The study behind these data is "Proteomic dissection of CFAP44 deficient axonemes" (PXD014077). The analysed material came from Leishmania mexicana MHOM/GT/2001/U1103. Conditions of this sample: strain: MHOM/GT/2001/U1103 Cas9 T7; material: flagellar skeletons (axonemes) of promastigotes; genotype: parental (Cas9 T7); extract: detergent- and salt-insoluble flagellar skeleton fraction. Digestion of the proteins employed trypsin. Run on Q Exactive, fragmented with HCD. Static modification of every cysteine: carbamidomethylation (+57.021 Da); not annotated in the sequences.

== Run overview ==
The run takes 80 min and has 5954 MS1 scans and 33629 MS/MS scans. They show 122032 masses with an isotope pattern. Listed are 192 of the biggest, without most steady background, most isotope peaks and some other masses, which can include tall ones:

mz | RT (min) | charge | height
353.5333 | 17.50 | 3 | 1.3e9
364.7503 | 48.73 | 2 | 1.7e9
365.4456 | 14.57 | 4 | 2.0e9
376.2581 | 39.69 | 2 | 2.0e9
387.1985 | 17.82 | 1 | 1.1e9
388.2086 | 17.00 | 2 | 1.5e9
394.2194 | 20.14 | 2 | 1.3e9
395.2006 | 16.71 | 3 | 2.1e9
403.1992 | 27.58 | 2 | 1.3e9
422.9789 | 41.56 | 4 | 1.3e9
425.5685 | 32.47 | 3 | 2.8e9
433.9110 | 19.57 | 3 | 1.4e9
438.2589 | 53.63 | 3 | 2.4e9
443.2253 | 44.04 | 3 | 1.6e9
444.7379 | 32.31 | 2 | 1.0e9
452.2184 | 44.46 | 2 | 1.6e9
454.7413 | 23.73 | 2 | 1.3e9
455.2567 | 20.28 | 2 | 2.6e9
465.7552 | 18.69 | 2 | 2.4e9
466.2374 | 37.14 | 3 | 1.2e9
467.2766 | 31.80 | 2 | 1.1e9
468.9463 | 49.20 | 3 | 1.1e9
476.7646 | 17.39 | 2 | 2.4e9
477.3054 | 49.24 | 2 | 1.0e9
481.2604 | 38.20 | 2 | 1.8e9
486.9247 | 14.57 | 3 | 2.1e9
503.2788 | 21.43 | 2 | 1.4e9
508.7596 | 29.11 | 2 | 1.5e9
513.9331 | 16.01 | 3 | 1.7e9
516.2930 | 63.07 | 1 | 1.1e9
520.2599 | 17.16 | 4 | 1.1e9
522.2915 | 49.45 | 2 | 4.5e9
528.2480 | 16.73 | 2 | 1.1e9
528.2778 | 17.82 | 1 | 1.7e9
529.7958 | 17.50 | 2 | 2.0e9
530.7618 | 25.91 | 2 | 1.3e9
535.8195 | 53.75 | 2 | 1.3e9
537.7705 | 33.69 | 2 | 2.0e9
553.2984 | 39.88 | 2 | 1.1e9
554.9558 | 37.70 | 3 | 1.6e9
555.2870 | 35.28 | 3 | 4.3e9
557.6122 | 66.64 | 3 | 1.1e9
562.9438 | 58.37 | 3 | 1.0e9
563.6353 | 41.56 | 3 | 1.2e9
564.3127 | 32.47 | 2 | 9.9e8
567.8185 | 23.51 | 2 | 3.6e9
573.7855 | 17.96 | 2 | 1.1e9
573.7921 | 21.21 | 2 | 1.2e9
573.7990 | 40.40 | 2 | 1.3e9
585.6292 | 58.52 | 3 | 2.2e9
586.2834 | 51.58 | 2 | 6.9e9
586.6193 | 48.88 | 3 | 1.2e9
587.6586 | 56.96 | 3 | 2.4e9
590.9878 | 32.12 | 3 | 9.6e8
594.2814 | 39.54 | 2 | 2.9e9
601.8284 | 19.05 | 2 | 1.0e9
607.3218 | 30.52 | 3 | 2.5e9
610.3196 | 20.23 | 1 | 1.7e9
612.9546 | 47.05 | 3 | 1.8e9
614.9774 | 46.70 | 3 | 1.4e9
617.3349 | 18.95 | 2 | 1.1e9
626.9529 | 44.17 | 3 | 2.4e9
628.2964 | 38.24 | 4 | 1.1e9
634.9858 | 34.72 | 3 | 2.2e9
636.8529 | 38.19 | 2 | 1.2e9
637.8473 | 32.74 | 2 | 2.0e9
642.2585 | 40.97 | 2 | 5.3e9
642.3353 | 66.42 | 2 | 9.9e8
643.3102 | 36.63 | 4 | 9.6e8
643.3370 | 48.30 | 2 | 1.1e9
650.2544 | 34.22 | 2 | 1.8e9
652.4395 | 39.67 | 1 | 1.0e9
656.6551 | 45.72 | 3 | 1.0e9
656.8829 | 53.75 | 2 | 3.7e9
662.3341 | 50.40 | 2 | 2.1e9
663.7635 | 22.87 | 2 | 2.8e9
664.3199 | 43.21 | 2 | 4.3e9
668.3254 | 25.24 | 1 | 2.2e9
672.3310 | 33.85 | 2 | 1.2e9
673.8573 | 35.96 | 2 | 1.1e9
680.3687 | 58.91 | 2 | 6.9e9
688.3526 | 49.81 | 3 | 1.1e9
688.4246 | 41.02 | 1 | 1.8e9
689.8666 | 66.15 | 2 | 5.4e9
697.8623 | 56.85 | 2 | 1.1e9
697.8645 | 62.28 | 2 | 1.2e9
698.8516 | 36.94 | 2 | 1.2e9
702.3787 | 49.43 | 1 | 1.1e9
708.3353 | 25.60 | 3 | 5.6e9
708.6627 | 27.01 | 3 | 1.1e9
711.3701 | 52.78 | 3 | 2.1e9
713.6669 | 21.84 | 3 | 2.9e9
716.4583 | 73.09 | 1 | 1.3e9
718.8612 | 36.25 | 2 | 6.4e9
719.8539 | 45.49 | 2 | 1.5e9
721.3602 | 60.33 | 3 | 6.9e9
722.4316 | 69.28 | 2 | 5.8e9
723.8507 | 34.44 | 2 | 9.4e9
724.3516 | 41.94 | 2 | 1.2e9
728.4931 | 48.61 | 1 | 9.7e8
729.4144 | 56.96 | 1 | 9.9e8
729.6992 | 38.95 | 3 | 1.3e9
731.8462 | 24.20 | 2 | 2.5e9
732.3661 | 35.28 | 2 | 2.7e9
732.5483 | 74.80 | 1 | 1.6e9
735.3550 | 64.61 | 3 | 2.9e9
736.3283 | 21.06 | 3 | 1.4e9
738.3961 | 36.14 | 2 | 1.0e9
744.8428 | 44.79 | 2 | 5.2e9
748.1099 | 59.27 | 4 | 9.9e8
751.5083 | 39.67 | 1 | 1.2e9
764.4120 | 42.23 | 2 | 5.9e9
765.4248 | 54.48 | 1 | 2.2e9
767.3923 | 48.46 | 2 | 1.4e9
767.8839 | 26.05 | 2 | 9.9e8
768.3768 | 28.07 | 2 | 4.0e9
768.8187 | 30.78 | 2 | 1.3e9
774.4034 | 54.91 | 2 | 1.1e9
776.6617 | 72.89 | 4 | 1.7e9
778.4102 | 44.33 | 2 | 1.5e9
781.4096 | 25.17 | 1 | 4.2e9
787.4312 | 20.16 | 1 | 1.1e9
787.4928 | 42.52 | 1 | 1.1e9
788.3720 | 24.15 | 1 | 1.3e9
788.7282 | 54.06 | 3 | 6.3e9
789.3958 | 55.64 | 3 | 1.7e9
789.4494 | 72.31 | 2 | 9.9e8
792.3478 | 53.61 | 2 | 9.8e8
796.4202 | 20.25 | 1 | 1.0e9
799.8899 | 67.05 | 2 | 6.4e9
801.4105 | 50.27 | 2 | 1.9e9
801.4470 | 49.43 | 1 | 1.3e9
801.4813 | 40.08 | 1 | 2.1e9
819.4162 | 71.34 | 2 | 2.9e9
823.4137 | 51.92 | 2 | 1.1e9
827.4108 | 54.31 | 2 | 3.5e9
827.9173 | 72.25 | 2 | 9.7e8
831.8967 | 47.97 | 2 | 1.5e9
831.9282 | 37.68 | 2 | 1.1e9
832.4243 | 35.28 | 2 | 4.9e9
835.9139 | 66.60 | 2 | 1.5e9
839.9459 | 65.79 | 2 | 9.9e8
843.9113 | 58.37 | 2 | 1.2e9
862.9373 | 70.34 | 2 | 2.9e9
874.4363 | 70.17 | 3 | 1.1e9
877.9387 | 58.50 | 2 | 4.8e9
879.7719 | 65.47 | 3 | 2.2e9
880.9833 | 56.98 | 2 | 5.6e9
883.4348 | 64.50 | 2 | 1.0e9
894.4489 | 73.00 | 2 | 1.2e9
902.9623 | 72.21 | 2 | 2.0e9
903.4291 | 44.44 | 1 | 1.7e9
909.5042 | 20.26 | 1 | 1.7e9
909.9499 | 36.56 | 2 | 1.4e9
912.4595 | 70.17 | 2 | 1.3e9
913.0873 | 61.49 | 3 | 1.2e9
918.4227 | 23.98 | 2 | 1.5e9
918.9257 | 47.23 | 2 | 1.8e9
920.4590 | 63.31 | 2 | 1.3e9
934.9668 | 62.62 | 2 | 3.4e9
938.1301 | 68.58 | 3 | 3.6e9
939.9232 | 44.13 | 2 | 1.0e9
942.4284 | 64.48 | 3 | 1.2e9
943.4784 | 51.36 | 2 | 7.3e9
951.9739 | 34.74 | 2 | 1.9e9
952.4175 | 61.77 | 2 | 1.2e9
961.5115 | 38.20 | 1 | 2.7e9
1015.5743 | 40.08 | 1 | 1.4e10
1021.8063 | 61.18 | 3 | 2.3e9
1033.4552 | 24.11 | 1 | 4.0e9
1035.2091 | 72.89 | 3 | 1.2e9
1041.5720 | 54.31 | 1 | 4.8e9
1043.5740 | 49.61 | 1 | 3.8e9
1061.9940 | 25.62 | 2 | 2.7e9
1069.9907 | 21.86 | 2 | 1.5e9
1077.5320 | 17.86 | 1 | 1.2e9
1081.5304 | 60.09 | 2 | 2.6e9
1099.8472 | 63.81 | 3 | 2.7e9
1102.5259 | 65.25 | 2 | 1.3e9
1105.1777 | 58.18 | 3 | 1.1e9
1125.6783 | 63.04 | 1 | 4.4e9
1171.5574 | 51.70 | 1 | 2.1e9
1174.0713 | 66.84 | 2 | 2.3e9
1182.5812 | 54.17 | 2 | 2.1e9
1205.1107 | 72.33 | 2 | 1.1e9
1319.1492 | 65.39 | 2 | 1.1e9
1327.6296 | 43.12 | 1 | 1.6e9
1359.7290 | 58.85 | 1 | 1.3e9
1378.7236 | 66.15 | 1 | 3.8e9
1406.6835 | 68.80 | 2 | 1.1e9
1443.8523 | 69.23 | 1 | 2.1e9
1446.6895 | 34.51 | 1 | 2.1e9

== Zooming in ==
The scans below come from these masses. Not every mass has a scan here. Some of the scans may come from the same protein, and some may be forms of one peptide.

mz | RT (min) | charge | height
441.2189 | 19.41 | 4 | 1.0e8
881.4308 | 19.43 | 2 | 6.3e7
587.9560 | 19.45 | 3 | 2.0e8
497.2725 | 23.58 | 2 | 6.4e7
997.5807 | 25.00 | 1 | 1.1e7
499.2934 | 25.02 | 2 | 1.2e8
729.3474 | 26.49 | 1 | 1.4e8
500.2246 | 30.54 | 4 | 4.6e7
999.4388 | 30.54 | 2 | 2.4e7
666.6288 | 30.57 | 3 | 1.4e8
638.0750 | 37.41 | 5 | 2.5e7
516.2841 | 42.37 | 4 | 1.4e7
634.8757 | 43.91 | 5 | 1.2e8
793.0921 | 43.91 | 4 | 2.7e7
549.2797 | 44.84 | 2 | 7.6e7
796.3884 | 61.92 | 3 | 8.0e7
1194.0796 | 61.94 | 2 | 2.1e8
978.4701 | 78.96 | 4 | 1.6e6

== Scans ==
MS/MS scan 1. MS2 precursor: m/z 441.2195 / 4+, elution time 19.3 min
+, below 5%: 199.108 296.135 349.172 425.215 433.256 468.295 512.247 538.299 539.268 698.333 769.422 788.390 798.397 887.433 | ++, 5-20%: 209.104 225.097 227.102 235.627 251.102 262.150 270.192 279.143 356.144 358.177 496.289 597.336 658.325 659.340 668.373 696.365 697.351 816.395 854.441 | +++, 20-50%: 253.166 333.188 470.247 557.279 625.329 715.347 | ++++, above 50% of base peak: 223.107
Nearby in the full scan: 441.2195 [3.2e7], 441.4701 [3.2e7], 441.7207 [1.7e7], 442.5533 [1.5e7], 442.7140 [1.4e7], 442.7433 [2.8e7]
First choice: SYLRPEEATGTSHASR (almost certain)
From: Uncharacterized protein (LMXM_06_0270, E9AKQ5)
Fragment matches: 262.150: y2, 333.188: y3, 470.247: y4, 235.627: y4^2, 557.279: y5, 279.143: y5^2, 658.325: y6, 715.347: y7, 358.177: y7^2, 816.395: y8, 887.433: y9, 251.102: b2, 539.268: y5-H2O, 349.172: y7-H2O^2, 223.107: a2, 199.108: internal PE-CO, 209.104: internal HA, 225.097: internal SH, 227.102: internal PE, 270.192: internal LR, 296.135: internal SHA, 356.144: internal PEE, 433.256: internal YLR, 496.289: internal LRPE, 512.247: internal RPEE

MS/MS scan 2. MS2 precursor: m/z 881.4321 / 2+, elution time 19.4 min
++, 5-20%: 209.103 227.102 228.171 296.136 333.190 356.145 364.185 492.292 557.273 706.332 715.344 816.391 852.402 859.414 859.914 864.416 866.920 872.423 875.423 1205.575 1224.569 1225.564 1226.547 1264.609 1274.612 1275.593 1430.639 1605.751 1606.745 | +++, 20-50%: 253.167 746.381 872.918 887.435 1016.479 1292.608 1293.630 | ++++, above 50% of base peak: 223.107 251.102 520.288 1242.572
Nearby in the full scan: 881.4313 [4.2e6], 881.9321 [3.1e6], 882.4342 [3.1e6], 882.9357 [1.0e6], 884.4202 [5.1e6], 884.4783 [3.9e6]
Same neutral mass as scan 1, at another charge and at about the same time. The peaks in common include scan 1's b2, y3, y5, y7, y8 and y9.
First choice: SYLRPEEATGTSHASR (almost certain)
From: Uncharacterized protein (LMXM_06_0270, E9AKQ5)
Fragment matches: 333.190: y3, 557.273: y5, 715.344: y7, 816.391: y8, 887.435: y9, 1016.479: y10, 1242.572: y12, 251.102: b2, 364.185: b3, 520.288: b4, 746.381: b6, 875.423: b7, 1205.575: b11, 1292.608: b12, 1224.569: y12-H2O, 1274.612: b12-H2O, 1275.593: b12-NH3, 706.332: b13-H2O^2, 223.107: a2, 492.292: a4, 1264.609: a12, 872.423: p-H2O^2, 872.918: p-NH3^2, 209.103: internal HA, 227.102: internal PE, 296.136: internal SHA, 356.145: internal PEE

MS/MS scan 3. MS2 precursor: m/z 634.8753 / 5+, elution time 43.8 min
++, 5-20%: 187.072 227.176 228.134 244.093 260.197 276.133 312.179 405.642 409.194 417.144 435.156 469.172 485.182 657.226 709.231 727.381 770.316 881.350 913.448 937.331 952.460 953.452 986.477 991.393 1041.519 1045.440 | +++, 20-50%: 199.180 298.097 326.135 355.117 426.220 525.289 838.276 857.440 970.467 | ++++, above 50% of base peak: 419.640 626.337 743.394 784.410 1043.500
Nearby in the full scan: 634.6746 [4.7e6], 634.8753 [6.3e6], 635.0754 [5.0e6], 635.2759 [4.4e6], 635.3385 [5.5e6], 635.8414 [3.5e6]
First choice: HCHCNEVFQLGDHTMDFAGEGTTVNHR at M+1 (almost certain)
From: Uncharacterized protein (LMXM_06_0270, E9AKQ5)
Fragment matches: 312.179: y2, 426.220: y3, 525.289: y4, 626.337: y5, 727.381: y6, 784.410: y7, 913.448: y8, 970.467: y9, 1041.519: y10, 298.097: b2, 435.156: b3, 709.231: b5, 355.117: b5^2, 838.276: b6, 419.640: b6^2, 937.331: b7, 469.172: b7^2, 991.393: b16^2, 409.194: y3-NH3, 952.460: y9-H2O, 953.452: y9-NH3, 417.144: b3-H2O, 187.072: internal GE, 244.093: internal NE, 276.133: internal FQ, 485.182: internal DHTM

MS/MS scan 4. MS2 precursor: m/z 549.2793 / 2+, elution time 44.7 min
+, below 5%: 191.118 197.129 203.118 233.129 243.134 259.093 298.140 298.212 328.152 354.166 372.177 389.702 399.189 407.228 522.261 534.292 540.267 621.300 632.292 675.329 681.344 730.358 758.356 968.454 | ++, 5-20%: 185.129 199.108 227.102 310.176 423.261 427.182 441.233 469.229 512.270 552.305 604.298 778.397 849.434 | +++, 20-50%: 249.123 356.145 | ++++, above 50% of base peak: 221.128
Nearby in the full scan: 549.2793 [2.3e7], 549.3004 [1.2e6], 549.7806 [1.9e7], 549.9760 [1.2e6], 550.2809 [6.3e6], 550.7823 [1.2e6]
First choice: TFAPEELYK (almost certain)
From: Uncharacterized protein (LMXM_06_0270, E9AKQ5)
Fragment matches: 310.176: y2, 423.261: y3, 552.305: y4, 681.344: y5, 778.397: y6, 389.702: y6^2, 849.434: y7, 249.123: b2, 534.292: y4-H2O, 221.128: a2, 199.108: internal PE-CO, 227.102: internal PE, 243.134: internal EL, 259.093: internal EE, 298.140: internal APE, 354.166: internal EEL-H2O, 356.145: internal PEE, 372.177: internal EEL, 427.182: internal APEE, 469.229: internal PEEL, 632.292: internal PEELY

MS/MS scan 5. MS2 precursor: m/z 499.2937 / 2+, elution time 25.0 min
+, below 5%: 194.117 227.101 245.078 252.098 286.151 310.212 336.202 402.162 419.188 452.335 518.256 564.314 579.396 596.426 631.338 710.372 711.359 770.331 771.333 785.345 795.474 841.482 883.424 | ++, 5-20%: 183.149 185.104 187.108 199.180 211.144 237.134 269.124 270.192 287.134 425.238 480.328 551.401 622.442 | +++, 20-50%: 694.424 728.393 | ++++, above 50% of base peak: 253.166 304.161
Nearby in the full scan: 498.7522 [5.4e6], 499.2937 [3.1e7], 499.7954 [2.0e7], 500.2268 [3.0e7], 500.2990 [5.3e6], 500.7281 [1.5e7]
First choice: LRPLVDER (almost certain)
From: Uncharacterized protein (LMXM_06_0270, E9AKQ5)
Fragment matches: 304.161: y2, 419.188: y3, 518.256: y4, 631.338: y5, 728.393: y6, 270.192: b2, 480.328: b4, 579.396: b5, 694.424: b6, 286.151: y2-H2O, 287.134: y2-NH3, 402.162: y3-NH3, 711.359: y6-NH3, 253.166: b2-NH3, 452.335: a4, 551.401: a5, 183.149: internal PL-CO, 211.144: internal PL, 245.078: internal DE, 310.212: internal PLV, 425.238: internal PLVD

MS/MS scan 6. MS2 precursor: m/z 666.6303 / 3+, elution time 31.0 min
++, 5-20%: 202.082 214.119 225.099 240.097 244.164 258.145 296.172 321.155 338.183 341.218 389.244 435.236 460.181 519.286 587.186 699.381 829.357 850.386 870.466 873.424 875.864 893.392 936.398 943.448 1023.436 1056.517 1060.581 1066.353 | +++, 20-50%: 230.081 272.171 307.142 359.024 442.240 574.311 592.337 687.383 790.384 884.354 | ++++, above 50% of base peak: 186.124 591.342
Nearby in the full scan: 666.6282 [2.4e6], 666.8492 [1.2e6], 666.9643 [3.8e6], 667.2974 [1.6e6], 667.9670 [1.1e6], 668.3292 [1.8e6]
First choice: NVQSNFMHSSCDYRPR (about even)
From: Uncharacterized protein (LMXM_06_0270, E9AKQ5), if the peptide is right
Fragment matches: 272.171: y2, 591.342: y4, 296.172: y4^2, 214.119: b2, 574.311: y4-NH3, 936.398: y7-NH3, 1023.436: y8-NH3, 884.354: y14-NH3^2, 186.124: a2

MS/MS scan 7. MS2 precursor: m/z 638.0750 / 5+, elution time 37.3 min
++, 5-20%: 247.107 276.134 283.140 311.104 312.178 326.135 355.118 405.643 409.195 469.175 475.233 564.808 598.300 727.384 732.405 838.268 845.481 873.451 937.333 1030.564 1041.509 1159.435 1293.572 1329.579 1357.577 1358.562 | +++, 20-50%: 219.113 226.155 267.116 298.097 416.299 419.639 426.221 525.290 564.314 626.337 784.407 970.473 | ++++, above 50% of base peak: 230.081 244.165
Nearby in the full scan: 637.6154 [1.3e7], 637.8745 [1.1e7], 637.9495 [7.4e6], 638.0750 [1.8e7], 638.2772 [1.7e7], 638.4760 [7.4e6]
First choice: HCHCNEVFQLGDHTM[+15.9949]DFAGEGTTVNHR at M+1 (highly likely)
From: Uncharacterized protein (LMXM_06_0270, E9AKQ5)
Fragment matches: 312.178: y2, 426.221: y3, 525.290: y4, 626.337: y5, 727.384: y6, 784.407: y7, 970.473: y9, 1041.509: y10, 298.097: b2, 355.118: b5^2, 838.268: b6, 419.639: b6^2, 937.333: b7, 469.175: b7^2, 409.195: y3-NH3, 276.134: internal FAG

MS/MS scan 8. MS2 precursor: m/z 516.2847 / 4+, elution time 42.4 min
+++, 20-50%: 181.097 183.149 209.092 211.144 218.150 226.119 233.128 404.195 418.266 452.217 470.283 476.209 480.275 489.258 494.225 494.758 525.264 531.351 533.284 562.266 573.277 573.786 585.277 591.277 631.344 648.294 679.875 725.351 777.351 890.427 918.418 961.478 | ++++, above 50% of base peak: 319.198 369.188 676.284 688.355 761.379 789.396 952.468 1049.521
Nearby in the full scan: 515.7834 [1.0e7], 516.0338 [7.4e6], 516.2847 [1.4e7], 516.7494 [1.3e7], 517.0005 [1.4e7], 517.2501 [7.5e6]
First choice: KDYSPIGTLQANSSIVGRR (highly likely)
From: Uncharacterized protein (LMXM_06_0270, E9AKQ5)
Fragment matches: 480.275: y9^2, 679.875: y13^2, 494.225: b4, 591.277: b5, 761.379: b7, 688.355: b13^2, 470.283: y4-NH3, 226.119: b2-H2O, 476.209: b4-H2O, 573.277: b5-H2O

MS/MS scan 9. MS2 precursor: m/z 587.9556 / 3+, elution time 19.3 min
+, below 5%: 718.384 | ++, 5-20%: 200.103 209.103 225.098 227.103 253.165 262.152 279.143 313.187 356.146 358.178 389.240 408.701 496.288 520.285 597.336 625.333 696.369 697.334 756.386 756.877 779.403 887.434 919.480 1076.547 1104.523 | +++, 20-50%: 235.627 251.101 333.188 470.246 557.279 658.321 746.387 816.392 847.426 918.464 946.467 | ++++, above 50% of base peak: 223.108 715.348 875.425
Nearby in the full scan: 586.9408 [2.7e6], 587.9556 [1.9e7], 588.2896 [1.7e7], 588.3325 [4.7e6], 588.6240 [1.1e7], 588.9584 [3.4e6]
The same neutral mass as scan 1, at another charge and at about the same time. Shared peaks include that scan's y4^2, y5, y5^2, y6, y7, y7^2, y8 and y9.
First choice: SYLRPEEATGTSHASR (almost certain)
From: Uncharacterized protein (LMXM_06_0270, E9AKQ5)
Fragment matches: 262.152: y2, 333.188: y3, 470.246: y4, 235.627: y4^2, 557.279: y5, 279.143: y5^2, 658.321: y6, 715.348: y7, 358.178: y7^2, 816.392: y8, 408.701: y8^2, 887.434: y9, 756.386: y14^2, 251.101: b2, 520.285: b4, 746.387: b6, 875.425: b7, 946.467: b8, 1104.523: b10, 697.334: y7-H2O, 223.108: a2, 718.384: a6, 847.426: a7, 918.464: a8, 209.103: internal HA, 225.098: internal SH, 227.103: internal PE, 356.146: internal PEE, 496.288: internal LRPE

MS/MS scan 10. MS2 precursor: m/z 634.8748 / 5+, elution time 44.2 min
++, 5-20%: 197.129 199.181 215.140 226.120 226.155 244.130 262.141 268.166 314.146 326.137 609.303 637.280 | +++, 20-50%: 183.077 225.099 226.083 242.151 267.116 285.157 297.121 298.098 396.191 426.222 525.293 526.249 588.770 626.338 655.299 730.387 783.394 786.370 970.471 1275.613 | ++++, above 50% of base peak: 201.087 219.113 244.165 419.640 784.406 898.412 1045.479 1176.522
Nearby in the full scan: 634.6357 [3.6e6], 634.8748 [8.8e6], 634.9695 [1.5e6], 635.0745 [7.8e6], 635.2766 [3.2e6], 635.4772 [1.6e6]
First choice: HCHCNEVFQLGDHTMDFAGEGTTVNHR at M+1 (highly likely)
From: Uncharacterized protein (LMXM_06_0270, E9AKQ5)
Fragment matches: 426.222: y3, 525.293: y4, 626.338: y5, 784.406: y7, 262.141: y7^3, 970.471: y9, 298.098: b2, 419.640: b6^2

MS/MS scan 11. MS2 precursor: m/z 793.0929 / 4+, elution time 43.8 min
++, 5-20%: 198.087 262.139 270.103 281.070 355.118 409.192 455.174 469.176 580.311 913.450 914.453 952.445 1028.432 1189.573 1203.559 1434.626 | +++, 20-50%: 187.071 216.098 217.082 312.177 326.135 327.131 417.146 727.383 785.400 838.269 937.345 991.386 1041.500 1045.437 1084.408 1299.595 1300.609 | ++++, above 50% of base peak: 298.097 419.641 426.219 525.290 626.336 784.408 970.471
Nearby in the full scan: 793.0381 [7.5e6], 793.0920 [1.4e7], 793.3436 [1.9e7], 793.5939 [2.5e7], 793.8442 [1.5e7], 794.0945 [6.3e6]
First choice: HCHCNEVFQLGDHTMDFAGEGTTVNHR (almost certain)
From: Uncharacterized protein (LMXM_06_0270, E9AKQ5)
Fragment matches: 312.177: y2, 426.219: y3, 525.290: y4, 626.336: y5, 727.383: y6, 784.408: y7, 262.139: y7^3, 913.450: y8, 970.471: y9, 1041.500: y10, 1434.626: y13, 298.097: b2, 355.118: b5^2, 838.269: b6, 419.641: b6^2, 937.345: b7, 469.176: b7^2, 1084.408: b8, 991.386: b16^2, 409.192: y3-NH3, 952.445: y9-H2O, 417.146: b3-H2O, 270.103: a2, 187.071: internal GE, 914.453: y8+i

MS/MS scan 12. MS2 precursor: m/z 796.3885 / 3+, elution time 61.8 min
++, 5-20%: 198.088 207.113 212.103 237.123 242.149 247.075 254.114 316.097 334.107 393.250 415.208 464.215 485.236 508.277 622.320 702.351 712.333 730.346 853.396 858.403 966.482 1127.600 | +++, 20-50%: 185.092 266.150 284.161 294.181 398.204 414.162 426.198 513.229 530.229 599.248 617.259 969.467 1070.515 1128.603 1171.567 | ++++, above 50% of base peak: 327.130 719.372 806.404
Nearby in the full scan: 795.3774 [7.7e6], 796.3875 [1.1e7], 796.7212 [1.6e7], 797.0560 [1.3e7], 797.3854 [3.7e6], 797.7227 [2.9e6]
First choice: VAPSVMDSLQSTTTYSPNDVFK (highly likely)
From: Uncharacterized protein (LMXM_06_0270, E9AKQ5)
Fragment matches: 294.181: y2, 393.250: y3, 508.277: y4, 622.320: y5, 719.372: y6, 806.404: y7, 969.467: y8, 485.236: y8^2, 1070.515: y9, 1171.567: y10, 702.351: y6-NH3, 266.150: internal PSV-H2O, 284.161: internal PSV, 316.097: internal MDS-H2O, 327.130: internal PND, 334.107: internal MDS, 414.162: internal SPND, 426.198: internal PNDV, 530.229: internal PSVMD, 617.259: internal PSVMDS

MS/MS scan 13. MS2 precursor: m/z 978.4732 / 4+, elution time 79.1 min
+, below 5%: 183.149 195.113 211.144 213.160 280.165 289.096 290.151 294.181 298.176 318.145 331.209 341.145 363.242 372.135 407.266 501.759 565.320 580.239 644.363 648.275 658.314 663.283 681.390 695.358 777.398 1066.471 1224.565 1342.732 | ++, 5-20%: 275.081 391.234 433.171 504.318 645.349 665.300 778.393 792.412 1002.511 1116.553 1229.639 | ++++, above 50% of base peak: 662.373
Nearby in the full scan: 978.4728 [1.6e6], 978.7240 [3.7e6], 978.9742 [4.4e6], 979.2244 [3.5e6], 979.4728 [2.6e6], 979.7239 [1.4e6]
First choice: NCPPPVLCQPGYDFTPISYNTFLLNPQDPPHGVR (highly likely)
From: Uncharacterized protein (LMXM_06_0270, E9AKQ5)
Fragment matches: 331.209: y3, 565.320: y5, 662.373: y6, 777.398: y7, 1002.511: y9, 501.759: y9^2, 1116.553: y10, 1229.639: y11, 1342.732: y12, 275.081: b2, 372.135: b3, 778.393: b7, 1066.471: b9, 645.349: y6-NH3, 648.275: b6-NH3, 183.149: internal PI-CO, 195.113: internal PP, 211.144: internal PI, 213.160: internal VL, 280.165: internal PIS-H2O, 289.096: internal CQ, 294.181: internal PPV, 298.176: internal PIS, 318.145: internal PGY, 341.145: internal PQD, 391.234: internal PPPV, 407.266: internal PPVL, 433.171: internal PGYD, 504.318: internal PPPVL, 580.239: internal PGYDF, 695.358: internal PPVLCQ

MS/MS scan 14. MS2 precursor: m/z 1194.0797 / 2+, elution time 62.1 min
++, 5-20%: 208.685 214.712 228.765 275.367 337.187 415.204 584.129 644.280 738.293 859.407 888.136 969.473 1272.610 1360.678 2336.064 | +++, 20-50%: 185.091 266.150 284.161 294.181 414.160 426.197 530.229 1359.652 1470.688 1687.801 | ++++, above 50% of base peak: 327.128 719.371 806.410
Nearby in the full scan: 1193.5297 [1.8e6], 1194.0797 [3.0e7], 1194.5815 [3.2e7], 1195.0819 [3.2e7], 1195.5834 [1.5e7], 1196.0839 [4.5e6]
Same neutral mass as scan 12, at another charge and at about the same time. Recurring here: that scan's y2, y6, y7 and y8.
First choice: VAPSVMDSLQSTTTYSPNDVFK (highly likely)
From: Uncharacterized protein (LMXM_06_0270, E9AKQ5)
Fragment matches: 294.181: y2, 719.371: y6, 806.410: y7, 969.473: y8, 1272.610: y11, 1359.652: y12, 1687.801: y15, 1470.688: y13-NH3, 337.187: b4-H2O, 185.091: internal PS, 266.150: internal PSV-H2O, 284.161: internal PSV, 327.128: internal PND, 414.160: internal SPND, 415.204: internal PSVM, 426.197: internal PNDV, 530.229: internal PSVMD

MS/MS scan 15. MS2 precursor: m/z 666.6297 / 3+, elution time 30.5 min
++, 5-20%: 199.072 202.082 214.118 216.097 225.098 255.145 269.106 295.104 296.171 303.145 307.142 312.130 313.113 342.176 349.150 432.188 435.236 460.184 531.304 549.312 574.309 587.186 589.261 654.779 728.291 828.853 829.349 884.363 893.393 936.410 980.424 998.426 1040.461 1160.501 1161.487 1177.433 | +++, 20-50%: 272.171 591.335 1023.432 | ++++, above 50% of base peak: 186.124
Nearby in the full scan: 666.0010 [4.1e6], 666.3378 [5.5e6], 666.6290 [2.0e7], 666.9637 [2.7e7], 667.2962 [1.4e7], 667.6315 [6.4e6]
First choice: NVQSNFMHSSCDYRPR (highly likely)
From: Uncharacterized protein (LMXM_06_0270, E9AKQ5)
Fragment matches: 272.171: y2, 591.335: y4, 296.171: y4^2, 1040.461: y8, 589.261: y9^2, 654.779: y10^2, 828.853: y13^2, 214.118: b2, 342.176: b3, 255.145: y2-NH3, 574.309: y4-NH3, 1023.432: y8-NH3, 884.363: y14-NH3^2, 186.124: a2, 202.082: internal SN, 216.097: internal QS, 225.098: internal HS, 269.106: internal MH, 312.130: internal HSS, 349.150: internal SNF, 829.349: y13^2+i

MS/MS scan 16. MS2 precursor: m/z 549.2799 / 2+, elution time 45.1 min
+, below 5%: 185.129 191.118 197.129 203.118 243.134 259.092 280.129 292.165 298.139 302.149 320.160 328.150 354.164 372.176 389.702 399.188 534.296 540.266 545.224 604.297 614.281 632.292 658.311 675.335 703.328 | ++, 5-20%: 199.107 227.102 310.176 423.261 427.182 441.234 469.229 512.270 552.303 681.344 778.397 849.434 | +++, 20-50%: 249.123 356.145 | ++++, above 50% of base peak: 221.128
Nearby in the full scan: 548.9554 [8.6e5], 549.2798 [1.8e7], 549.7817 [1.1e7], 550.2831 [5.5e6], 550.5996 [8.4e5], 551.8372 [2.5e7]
The same precursor as scan 4 and at about the same time. Recurring here: scan 4's b2, y2, y3, y4, y5, y6, y6^2 and y7.
First choice: TFAPEELYK (almost certain)
From: Uncharacterized protein (LMXM_06_0270, E9AKQ5)
Fragment matches: 310.176: y2, 423.261: y3, 552.303: y4, 681.344: y5, 778.397: y6, 389.702: y6^2, 849.434: y7, 249.123: b2, 320.160: b3, 534.296: y4-H2O, 302.149: b3-H2O, 221.128: a2, 292.165: a3, 199.107: internal PE-CO, 227.102: internal PE, 243.134: internal EL, 259.092: internal EE, 280.129: internal APE-H2O, 298.139: internal APE, 354.164: internal EEL-H2O, 356.145: internal PEE, 372.176: internal EEL, 427.182: internal APEE, 469.229: internal PEEL, 632.292: internal PEELY

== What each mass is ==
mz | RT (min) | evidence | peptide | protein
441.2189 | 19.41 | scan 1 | SYLRPEEATGTSHASR | Uncharacterized protein (E9AKQ5)
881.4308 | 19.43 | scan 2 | SYLRPEEATGTSHASR | Uncharacterized protein (E9AKQ5)
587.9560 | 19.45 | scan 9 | SYLRPEEATGTSHASR | Uncharacterized protein (E9AKQ5)
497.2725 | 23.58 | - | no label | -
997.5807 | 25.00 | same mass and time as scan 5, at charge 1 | LRPLVDER | Uncharacterized protein (E9AKQ5)
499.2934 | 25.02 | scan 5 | LRPLVDER | Uncharacterized protein (E9AKQ5)
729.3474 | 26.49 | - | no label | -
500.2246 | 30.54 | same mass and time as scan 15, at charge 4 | NVQSNFMHSSCDYRPR | Uncharacterized protein (E9AKQ5)
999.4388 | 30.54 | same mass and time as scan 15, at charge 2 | NVQSNFMHSSCDYRPR | Uncharacterized protein (E9AKQ5)
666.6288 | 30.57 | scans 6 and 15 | NVQSNFMHSSCDYRPR | Uncharacterized protein (E9AKQ5)
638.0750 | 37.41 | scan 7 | HCHCNEVFQLGDHTM[+15.9949]DFAGEGTTVNHR at M+1 | Uncharacterized protein (E9AKQ5)
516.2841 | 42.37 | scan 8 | KDYSPIGTLQANSSIVGRR | Uncharacterized protein (E9AKQ5)
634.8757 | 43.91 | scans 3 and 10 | HCHCNEVFQLGDHTMDFAGEGTTVNHR at M+1 | Uncharacterized protein (E9AKQ5)
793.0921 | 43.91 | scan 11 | HCHCNEVFQLGDHTMDFAGEGTTVNHR | Uncharacterized protein (E9AKQ5)
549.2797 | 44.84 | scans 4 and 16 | TFAPEELYK | Uncharacterized protein (E9AKQ5)
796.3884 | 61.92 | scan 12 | VAPSVMDSLQSTTTYSPNDVFK | Uncharacterized protein (E9AKQ5)
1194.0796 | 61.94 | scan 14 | VAPSVMDSLQSTTTYSPNDVFK | Uncharacterized protein (E9AKQ5)
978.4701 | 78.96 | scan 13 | NCPPPVLCQPGYDFTPISYNTFLLNPQDPPHGVR | Uncharacterized protein (E9AKQ5)

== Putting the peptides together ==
- Scans 1, 2, 3, 4, 5, 7, 8, 9, 10, 11, 12, 13, 14, 15 and 16: 8 peptides of Uncharacterized protein (LMXM_06_0270, E9AKQ5). These scans cover residues 98-119, 137-144, 156-257 and 263-281 of its 312 residues. Scan 6 may belong here too.